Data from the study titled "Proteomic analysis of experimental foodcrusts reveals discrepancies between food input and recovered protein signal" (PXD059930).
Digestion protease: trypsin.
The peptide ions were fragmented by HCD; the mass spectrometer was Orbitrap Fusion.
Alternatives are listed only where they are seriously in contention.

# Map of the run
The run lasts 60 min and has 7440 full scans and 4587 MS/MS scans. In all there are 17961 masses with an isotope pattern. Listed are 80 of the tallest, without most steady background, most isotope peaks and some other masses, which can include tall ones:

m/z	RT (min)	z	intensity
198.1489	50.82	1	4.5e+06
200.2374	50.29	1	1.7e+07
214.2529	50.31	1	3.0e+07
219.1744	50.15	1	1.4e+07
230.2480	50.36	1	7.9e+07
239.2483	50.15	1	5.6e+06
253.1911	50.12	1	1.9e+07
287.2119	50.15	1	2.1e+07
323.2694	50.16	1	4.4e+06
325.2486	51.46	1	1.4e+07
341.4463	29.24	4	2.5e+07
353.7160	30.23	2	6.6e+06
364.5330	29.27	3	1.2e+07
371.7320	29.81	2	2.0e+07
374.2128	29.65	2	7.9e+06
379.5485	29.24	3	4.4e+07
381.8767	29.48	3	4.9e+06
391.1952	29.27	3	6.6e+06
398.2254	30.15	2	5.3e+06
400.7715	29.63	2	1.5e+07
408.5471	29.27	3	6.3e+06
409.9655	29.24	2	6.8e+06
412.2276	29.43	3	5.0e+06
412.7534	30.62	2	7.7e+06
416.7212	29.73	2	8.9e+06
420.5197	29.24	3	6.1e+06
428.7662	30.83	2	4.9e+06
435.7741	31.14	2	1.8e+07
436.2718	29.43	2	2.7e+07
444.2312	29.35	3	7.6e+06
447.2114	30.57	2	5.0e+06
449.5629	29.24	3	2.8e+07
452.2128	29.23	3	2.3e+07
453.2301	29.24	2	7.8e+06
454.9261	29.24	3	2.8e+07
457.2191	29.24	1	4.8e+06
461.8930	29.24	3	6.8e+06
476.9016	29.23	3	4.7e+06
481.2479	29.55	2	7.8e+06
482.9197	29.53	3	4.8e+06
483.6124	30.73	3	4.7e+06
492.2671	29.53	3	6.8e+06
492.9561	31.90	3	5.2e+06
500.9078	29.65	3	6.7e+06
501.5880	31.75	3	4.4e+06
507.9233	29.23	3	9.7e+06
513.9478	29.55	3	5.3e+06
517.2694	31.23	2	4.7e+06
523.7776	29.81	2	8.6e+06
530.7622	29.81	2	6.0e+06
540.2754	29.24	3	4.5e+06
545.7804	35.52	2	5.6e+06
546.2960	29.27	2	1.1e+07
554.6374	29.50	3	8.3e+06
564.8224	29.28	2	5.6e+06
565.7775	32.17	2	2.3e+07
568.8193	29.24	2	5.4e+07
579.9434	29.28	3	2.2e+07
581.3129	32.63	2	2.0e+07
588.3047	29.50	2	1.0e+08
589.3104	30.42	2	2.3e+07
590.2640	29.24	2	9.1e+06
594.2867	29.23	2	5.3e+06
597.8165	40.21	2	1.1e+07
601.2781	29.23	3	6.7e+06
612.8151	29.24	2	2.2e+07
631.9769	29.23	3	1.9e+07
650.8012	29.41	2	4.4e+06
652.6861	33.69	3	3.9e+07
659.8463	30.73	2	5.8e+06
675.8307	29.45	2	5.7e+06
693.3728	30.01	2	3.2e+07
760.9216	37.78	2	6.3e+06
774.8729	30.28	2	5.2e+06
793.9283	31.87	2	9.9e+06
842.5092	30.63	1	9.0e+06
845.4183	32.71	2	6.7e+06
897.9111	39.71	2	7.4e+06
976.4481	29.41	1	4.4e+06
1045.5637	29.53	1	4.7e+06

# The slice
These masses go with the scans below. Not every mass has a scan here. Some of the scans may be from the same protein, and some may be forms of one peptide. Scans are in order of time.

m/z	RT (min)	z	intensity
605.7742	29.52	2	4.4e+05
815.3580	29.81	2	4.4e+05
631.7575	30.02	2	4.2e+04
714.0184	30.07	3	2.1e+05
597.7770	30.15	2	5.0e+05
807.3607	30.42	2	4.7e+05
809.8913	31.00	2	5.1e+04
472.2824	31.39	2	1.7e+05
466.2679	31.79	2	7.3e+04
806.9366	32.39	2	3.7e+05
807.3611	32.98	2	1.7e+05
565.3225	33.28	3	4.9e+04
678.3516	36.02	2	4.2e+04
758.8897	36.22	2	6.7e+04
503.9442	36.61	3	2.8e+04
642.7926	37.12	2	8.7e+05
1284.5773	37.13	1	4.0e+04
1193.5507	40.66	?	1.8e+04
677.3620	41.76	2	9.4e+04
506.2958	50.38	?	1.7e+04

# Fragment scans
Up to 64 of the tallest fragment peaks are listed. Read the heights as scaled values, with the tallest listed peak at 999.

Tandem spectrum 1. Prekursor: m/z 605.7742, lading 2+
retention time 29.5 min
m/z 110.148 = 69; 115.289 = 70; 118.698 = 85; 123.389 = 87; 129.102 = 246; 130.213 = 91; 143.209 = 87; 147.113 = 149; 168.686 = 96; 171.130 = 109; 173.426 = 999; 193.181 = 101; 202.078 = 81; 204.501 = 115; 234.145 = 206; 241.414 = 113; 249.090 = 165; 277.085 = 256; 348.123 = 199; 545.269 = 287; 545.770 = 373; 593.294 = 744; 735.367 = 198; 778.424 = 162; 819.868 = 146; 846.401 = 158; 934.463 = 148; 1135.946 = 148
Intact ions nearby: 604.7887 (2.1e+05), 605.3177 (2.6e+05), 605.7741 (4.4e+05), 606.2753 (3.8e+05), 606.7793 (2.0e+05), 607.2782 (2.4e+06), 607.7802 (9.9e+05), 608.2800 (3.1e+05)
Sequence: M(ox)EAQAAPFDSK (prob. 99%)
From: a variant or close relative of Myosin heavy chain, fast skeletal muscle (LOC106591213, A0ABM3CJA1, Salmo salar)
Peak labels:
y1 147.113
y2 234.145
y5 593.294
y7 735.367
y9 934.463
b2 277.085
b3 348.123
y1-H2O 129.102
y8-NH3 846.401
a2 249.090

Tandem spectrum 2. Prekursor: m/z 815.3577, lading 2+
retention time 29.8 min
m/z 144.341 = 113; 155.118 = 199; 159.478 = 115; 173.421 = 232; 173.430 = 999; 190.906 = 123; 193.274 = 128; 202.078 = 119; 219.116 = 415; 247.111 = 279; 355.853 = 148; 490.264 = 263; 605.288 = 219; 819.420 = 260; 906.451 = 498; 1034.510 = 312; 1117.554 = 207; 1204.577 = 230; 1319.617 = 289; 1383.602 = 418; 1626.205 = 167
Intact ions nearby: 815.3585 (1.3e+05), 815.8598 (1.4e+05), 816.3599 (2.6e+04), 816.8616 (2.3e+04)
Sequence: M(ox)VDSM(ox)QSTLDSEVR (prob. 90%)
From: a variant or close relative of Myosin heavy chain, fast skeletal muscle (LOC106591213, A0ABM3CJA1, Salmo salar)
Peak labels:
y4 490.264
y5 605.288
y7 819.420
y8 906.451
y9 1034.510
y12 1383.602
b2 247.111
y10-CH4SO 1117.554
y11-CH4SO 1204.577
a2 219.116

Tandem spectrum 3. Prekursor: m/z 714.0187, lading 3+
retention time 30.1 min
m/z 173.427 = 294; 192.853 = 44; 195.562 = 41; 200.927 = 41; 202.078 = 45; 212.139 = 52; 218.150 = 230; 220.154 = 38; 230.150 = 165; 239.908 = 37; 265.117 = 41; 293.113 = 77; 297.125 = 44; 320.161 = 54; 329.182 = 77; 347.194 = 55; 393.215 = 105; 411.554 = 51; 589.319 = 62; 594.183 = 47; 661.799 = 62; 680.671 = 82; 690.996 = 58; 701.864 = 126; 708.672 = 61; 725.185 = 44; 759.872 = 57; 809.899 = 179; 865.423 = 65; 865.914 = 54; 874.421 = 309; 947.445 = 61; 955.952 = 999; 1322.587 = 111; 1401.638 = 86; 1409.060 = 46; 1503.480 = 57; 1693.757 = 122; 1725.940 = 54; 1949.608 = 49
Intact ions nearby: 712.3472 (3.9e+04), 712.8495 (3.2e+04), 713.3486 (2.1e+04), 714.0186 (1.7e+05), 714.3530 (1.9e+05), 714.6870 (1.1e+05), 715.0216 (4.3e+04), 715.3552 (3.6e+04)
Sequence: TKYETDAVQRTEELEEAK (prob. 85%)
From: a variant or close relative of Myosin heavy chain, fast skeletal muscle (LOC106591213, A0ABM3CJA1, Salmo salar)
Peak labels:
y2 218.150
y3 347.194
y5 589.319
y12 2+ 701.864
y14 2+ 809.899
y15 2+ 874.421
y16 2+ 955.952
b2 230.150
b3 393.215
y3-H2O 329.182
y15-H2O 2+ 865.423
y15-NH3 2+ 865.914
y16-NH3 2+ 947.445
b2-H2O 212.139
int. YE-CO 265.117
int. YE 293.113

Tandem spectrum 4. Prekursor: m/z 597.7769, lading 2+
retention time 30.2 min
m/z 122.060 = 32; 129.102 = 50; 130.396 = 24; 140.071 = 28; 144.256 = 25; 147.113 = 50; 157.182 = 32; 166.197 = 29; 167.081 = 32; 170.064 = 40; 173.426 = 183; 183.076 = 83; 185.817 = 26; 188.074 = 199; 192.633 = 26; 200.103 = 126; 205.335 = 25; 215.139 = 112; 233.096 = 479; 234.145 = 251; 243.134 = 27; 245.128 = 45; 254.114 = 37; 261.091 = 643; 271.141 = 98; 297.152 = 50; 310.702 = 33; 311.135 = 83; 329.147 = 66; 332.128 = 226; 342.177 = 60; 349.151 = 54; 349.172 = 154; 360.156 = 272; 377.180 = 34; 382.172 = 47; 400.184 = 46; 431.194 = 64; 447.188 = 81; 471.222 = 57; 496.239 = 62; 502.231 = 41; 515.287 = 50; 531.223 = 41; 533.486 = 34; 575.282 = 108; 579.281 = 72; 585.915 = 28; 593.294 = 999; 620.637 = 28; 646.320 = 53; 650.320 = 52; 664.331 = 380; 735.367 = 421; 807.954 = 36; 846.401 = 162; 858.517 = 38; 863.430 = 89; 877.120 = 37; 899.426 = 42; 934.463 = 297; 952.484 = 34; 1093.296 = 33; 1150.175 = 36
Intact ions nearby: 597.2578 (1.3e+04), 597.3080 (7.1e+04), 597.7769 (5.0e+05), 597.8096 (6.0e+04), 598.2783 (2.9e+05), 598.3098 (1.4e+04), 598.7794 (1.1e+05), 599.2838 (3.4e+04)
Compared with scan 1, this peptide measures about 15.99 Da lighter. The peaks in common include scan 1's y1, y2, y5, y7 and y9. Moved by the same mass: scan 1's b2 to 261.091, b3 to 332.128.
Sequence: MEAQAAPFDSK (prob. 99%)
From: a variant or close relative of Myosin heavy chain, fast skeletal muscle (LOC106591213, A0ABM3CJA1, Salmo salar)
Peak labels:
y1 147.113
y2 234.145
y3 349.172
y4 496.239
y5 593.294
y5 2+ 297.152
y6 664.331
y7 735.367
y8 863.430
y9 934.463
b2 261.091
b3 332.128
b5 531.223
y1-H2O 129.102
y5-H2O 575.282
y6-H2O 646.320
y8-NH3 846.401
a2 233.096
int. AQ 200.103
int. PF 245.128
int. AQA 271.141
int. EAQ-H2O 311.135
int. EAQ 329.147
int. AQAA 342.177
int. PFD 360.156
int. EAQA 400.184
int. APFD 431.194
int. PFDS 447.188

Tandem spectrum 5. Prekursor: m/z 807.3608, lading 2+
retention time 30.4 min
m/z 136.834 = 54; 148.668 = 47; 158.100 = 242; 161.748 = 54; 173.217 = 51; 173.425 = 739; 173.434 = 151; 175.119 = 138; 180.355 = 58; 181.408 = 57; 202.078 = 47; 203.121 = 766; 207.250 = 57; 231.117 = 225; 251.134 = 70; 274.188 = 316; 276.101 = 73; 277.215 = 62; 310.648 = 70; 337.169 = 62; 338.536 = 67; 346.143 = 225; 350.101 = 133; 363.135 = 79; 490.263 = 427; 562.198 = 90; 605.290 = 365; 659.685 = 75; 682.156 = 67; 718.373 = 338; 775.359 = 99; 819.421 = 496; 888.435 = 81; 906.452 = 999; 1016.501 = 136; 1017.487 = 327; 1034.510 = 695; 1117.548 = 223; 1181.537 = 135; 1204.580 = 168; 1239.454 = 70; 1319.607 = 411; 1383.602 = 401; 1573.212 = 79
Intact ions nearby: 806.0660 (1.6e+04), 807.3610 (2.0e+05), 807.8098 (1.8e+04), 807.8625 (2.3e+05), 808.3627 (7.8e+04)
Against scan 2, the neutral mass is about 15.99 Da lighter. Recurring here: scan 2's y4, y5, y7, y8, y9 and y12. Shifted by that mass: that scan's b2 to 231.117.
Sequence: MVDSM(ox)QSTLDSEVR (prob. 99%)
From: a variant or close relative of Myosin heavy chain, fast skeletal muscle (LOC106591213, A0ABM3CJA1, Salmo salar)
Peak labels:
y1 175.119
y2 274.188
y4 490.263
y5 605.290
y6 718.373
y7 819.421
y8 906.452
y9 1034.510
y10 1181.537
y12 1383.602
b2 231.117
b3 346.143
y8-H2O 888.435
y9-H2O 1016.501
y9-NH3 1017.487
y10-CH4SO 1117.548
y11-CH4SO 1204.580
y12-CH4SO 1319.607
b5-H2O 562.198
a2 203.121
p-CH4SO 2+ 775.359
int. M(ox)Q 276.101
int. DSM(ox) 350.101
int. SM(ox)Q 363.135

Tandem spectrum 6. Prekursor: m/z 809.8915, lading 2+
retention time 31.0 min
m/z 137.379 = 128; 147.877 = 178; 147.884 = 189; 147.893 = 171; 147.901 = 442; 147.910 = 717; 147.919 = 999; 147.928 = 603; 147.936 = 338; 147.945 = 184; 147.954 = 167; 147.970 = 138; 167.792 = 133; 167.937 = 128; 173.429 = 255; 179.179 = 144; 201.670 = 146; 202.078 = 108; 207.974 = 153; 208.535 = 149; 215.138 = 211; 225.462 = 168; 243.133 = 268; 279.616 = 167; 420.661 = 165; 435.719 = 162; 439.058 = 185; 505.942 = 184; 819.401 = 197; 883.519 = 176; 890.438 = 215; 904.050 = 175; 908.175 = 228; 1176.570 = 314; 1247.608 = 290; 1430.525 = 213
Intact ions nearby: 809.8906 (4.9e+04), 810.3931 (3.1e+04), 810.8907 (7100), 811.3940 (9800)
Sequence: LEEAGGATAAQIDMNK (prob. 90%)
From: a variant or close relative of Myosin heavy chain, fast skeletal muscle (LOC106591213, A0ABM3CJA1, Salmo salar)
Peak labels:
y7 819.401
y8 890.438
y12 1176.570
y13 1247.608
b2 243.133
a2 215.138

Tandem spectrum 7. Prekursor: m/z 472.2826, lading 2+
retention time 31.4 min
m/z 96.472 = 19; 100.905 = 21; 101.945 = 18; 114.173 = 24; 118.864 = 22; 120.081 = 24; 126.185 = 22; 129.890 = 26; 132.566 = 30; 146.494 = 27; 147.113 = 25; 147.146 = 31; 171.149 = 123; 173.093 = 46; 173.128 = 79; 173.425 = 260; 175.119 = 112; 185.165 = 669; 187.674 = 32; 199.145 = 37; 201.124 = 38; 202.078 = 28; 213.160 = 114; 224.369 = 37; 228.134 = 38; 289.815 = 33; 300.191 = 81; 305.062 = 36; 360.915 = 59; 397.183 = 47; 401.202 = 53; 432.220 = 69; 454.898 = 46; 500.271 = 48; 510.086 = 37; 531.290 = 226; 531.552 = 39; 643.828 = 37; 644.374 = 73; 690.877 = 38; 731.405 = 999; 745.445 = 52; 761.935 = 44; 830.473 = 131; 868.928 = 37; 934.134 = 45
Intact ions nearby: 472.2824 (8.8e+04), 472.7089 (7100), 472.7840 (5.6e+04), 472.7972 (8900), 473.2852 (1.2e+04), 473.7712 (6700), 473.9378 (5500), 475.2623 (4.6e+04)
Sequence: LVSLVQER (prob. 95%)
From: a variant or close relative of Myosin heavy chain, fast skeletal muscle (LOC106591213, A0ABM3CJA1, Salmo salar)
Peak labels:
y1 175.119
y3 432.220
y4 531.290
y5 644.374
y6 731.405
y7 830.473
b2 213.160
b3 300.191
a2 185.165
int. SL-CO 173.128
int. SL 201.124
int. VQ 228.134

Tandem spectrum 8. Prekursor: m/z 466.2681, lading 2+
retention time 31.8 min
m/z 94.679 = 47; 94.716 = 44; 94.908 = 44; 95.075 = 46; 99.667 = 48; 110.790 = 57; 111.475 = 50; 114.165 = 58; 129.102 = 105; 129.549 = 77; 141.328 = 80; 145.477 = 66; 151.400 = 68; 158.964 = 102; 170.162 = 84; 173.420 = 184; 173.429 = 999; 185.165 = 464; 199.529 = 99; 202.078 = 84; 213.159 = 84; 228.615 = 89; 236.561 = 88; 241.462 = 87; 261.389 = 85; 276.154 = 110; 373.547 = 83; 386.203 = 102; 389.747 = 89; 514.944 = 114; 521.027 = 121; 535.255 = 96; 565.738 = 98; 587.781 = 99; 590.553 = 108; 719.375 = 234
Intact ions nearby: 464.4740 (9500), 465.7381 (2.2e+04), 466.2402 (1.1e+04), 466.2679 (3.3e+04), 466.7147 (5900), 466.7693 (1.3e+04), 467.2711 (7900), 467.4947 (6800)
Sequence: LVALMQEK (prob. 90%)
From: a variant or close relative of Myosin heavy chain, fast skeletal muscle (LOC106591213, A0ABM3CJA1, Salmo salar)
Peak labels:
y2 276.154
y4 535.255
y6 719.375
b2 213.159
y1-H2O 129.102
y3-H2O 386.203
a2 185.165

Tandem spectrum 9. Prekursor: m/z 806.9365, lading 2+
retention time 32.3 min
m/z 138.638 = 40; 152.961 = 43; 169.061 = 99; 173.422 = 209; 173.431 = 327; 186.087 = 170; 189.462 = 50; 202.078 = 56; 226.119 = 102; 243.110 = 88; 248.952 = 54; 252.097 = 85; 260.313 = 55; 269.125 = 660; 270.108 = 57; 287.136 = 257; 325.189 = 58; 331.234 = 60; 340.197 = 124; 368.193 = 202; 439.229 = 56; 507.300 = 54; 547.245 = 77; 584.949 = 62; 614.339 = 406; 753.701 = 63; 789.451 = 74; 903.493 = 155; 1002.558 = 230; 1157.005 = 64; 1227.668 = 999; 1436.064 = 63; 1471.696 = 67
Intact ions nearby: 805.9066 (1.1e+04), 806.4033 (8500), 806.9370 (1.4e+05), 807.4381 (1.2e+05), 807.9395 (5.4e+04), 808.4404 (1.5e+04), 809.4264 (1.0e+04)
Sequence: GQTVPQVNNSVSALAK (prob. 90%)
From: a variant or close relative of Myosin heavy chain, fast skeletal muscle (LOC106591213, A0ABM3CJA1, Salmo salar)
Peak labels:
y3 331.234
y8 789.451
y9 903.493
y10 1002.558
y12 1227.668
y12 2+ 614.339
b2 186.087
b3 287.136
b2-NH3 169.061
b3-H2O 269.125
b3-NH3 270.108
b4-H2O 368.193
int. PQ 226.119
int. VPQ 325.189
int. PQVN 439.229

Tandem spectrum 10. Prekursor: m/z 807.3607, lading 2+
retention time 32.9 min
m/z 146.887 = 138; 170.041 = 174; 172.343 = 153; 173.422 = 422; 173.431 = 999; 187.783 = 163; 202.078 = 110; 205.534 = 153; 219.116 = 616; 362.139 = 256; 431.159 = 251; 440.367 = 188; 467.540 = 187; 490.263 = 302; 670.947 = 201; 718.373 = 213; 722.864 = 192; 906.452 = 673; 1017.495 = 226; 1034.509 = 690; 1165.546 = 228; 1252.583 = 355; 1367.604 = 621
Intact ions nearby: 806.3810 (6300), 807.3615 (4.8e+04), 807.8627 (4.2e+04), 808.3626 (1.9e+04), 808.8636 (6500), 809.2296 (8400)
The same precursor as scan 5, but 3 min later. A modification may sit on another residue here, which would move the fragments between the two sites. The peaks in common include that scan's y4, y6, y8 and y9.
Sequence: M(ox)VDSMQSTLDSEVR (prob. 99%)
From: a variant or close relative of Myosin heavy chain, fast skeletal muscle (LOC106591213, A0ABM3CJA1, Salmo salar)
Peak labels:
y4 490.263
y6 718.373
y8 906.452
y9 1034.509
y10 1165.546
y11 1252.583
y12 1367.604
b3 362.139
y9-NH3 1017.495
b4-H2O 431.159
a2 219.116

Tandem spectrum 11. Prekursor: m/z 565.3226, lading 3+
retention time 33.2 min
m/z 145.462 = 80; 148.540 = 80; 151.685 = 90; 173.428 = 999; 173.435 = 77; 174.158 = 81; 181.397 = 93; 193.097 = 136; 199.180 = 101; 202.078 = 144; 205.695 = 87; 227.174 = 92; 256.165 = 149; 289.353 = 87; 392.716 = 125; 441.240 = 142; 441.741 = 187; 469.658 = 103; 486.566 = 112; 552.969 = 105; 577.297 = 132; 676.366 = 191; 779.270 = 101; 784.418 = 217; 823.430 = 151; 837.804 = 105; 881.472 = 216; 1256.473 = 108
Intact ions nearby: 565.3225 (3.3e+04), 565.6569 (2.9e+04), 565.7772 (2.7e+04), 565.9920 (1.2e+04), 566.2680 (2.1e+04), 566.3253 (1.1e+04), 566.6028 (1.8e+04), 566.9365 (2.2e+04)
Sequence: ILAALYPAPPPEDKAK (prob. 60%)
From: a variant or close relative of Myosin heavy chain, fast skeletal muscle (LOC106591213, A0ABM3CJA1, Salmo salar), if the peptide is right
Peak labels:
y7 784.418
y7 2+ 392.716
y8 881.472
y8 2+ 441.240
b2 227.174
a2 199.180
int. LAA 256.165

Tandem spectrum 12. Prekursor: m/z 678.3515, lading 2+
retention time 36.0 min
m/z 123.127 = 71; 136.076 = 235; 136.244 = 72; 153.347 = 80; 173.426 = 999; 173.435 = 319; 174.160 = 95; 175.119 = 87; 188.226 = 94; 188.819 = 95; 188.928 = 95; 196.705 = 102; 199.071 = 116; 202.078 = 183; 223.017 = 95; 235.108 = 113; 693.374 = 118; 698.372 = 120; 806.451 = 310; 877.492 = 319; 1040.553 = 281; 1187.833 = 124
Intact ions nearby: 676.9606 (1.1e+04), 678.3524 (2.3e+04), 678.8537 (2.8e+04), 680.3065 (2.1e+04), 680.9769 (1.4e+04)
Sequence: ESVYAIQYNIR (prob. 99%)
From: a variant or close relative of Myosin heavy chain, fast skeletal muscle (LOC106591213, A0ABM3CJA1, Salmo salar)
Peak labels:
y1 175.119
y5 693.374
y6 806.451
y7 877.492
y8 1040.553
b2-H2O 199.071
Y immonium 136.076

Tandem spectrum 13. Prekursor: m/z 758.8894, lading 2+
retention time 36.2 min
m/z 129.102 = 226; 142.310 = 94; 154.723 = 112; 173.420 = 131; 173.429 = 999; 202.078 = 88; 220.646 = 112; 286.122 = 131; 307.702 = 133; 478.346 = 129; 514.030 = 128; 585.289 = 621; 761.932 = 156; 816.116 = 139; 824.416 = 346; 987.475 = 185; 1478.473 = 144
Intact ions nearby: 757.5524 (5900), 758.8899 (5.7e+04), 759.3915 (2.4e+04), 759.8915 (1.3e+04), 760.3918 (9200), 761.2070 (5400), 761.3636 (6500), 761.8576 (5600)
Sequence: LMATLYPAAPPEDK (prob. 60%)
From: a variant or close relative of Myosin heavy chain, fast skeletal muscle (LOC106591213, A0ABM3CJA1, Salmo salar), if the peptide is right
Peak labels:
y5 585.289
y8 824.416
y9 987.475
y1-H2O 129.102

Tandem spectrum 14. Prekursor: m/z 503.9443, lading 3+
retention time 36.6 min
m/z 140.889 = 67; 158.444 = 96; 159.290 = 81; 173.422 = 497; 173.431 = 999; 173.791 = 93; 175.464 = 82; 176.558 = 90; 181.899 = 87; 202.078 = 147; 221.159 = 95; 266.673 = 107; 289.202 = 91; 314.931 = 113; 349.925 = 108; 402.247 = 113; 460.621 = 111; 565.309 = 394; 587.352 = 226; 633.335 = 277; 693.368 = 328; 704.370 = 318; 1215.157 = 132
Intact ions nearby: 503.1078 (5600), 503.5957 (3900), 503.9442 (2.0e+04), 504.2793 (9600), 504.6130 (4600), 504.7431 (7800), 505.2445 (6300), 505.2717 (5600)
Sequence: RESIFAIQYNIR (prob. 85%)
From: a variant or close relative of Myosin heavy chain, fast skeletal muscle (LOC106591213, A0ABM3CJA1, Salmo salar)
Peak labels:
y3 402.247
y4 565.309
y5 693.368
b5 633.335
b6 704.370

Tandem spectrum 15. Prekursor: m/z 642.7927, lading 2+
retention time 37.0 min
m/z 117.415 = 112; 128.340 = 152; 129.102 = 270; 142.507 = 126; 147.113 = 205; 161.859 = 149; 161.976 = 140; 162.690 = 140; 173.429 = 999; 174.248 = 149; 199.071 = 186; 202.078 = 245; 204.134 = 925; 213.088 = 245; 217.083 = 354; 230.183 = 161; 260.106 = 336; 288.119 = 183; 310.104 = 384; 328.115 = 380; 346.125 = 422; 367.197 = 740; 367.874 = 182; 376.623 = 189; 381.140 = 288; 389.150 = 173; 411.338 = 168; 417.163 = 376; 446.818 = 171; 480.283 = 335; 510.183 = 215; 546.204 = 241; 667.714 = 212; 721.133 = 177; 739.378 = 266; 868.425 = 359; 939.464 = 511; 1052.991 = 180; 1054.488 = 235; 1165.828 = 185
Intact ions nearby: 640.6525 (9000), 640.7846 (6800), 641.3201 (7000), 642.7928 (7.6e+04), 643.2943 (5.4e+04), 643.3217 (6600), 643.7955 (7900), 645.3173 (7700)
Sequence: (ac)-STDAEMQIYGK (prob. 99%)
From: a variant or close relative of Myosin heavy chain, fast skeletal muscle (LOC106591213, A0ABM3CJA1, Salmo salar)
Peak labels:
y1 147.113
y2 204.134
y3 367.197
y4 480.283
y6 739.378
y7 868.425
y8 939.464
y9 1054.488
b3 346.125
b4 417.163
b5 546.204
y1-H2O 129.102
b2-H2O 213.088
b3-H2O 328.115
int. TD-H2O 199.071
int. TD 217.083
int. MQ 260.106
int. TDA 288.119
int. EMQ 389.150

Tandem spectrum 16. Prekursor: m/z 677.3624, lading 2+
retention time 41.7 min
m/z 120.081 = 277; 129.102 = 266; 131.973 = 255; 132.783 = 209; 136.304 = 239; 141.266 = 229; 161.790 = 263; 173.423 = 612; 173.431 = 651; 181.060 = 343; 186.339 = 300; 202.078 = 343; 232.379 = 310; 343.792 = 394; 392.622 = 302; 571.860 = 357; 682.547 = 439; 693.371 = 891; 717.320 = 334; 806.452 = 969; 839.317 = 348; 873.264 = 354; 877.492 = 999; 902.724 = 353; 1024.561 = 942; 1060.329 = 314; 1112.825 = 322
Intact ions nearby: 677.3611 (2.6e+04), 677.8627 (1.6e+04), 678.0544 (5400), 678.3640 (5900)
Sequence: ESIFAIQYNIR (prob. 90%)
From: a variant or close relative of Myosin heavy chain, fast skeletal muscle (LOC106591213, A0ABM3CJA1, Salmo salar)
Peak labels:
y5 693.371
y6 806.452
y7 877.492
y8 1024.561
F immonium 120.081

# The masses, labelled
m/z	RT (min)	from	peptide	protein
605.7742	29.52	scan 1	M(ox)EAQAAPFDSK	a variant or close relative of Myosin heavy chain, fast skeletal muscle (A0ABM3CJA1)
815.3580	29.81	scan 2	M(ox)VDSM(ox)QSTLDSEVR	a variant or close relative of Myosin heavy chain, fast skeletal muscle (A0ABM3CJA1)
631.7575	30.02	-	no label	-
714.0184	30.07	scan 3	TKYETDAVQRTEELEEAK	a variant or close relative of Myosin heavy chain, fast skeletal muscle (A0ABM3CJA1)
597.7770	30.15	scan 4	MEAQAAPFDSK	a variant or close relative of Myosin heavy chain, fast skeletal muscle (A0ABM3CJA1)
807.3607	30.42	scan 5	MVDSM(ox)QSTLDSEVR	a variant or close relative of Myosin heavy chain, fast skeletal muscle (A0ABM3CJA1)
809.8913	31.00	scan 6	LEEAGGATAAQIDMNK	a variant or close relative of Myosin heavy chain, fast skeletal muscle (A0ABM3CJA1)
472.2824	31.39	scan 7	LVSLVQER	a variant or close relative of Myosin heavy chain, fast skeletal muscle (A0ABM3CJA1)
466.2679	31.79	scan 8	LVALMQEK	a variant or close relative of Myosin heavy chain, fast skeletal muscle (A0ABM3CJA1)
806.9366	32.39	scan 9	GQTVPQVNNSVSALAK	a variant or close relative of Myosin heavy chain, fast skeletal muscle (A0ABM3CJA1)
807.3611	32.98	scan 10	M(ox)VDSMQSTLDSEVR	a variant or close relative of Myosin heavy chain, fast skeletal muscle (A0ABM3CJA1)
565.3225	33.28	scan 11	ILAALYPAPPPEDKAK (uncertain)	a variant or close relative of Myosin heavy chain, fast skeletal muscle (A0ABM3CJA1), if the peptide is right
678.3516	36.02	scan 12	ESVYAIQYNIR	a variant or close relative of Myosin heavy chain, fast skeletal muscle (A0ABM3CJA1)
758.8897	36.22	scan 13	LMATLYPAAPPEDK (uncertain)	a variant or close relative of Myosin heavy chain, fast skeletal muscle (A0ABM3CJA1), if the peptide is right
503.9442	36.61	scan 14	RESIFAIQYNIR	a variant or close relative of Myosin heavy chain, fast skeletal muscle (A0ABM3CJA1)
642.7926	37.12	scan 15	(ac)-STDAEMQIYGK	a variant or close relative of Myosin heavy chain, fast skeletal muscle (A0ABM3CJA1)
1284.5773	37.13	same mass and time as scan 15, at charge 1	(ac)-STDAEMQIYGK	a variant or close relative of Myosin heavy chain, fast skeletal muscle (A0ABM3CJA1)
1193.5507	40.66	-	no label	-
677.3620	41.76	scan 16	ESIFAIQYNIR	a variant or close relative of Myosin heavy chain, fast skeletal muscle (A0ABM3CJA1)
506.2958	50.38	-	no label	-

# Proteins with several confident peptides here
- Scans 1, 2, 3, 4, 5, 6, 7, 8, 9, 10, 12, 14, 15 and 16: 11 peptides of Myosin heavy chain, fast skeletal muscle (LOC106591213, A0ABM3CJA1, Salmo salar) or of its close relatives. Scans 11 and 13 may belong here too.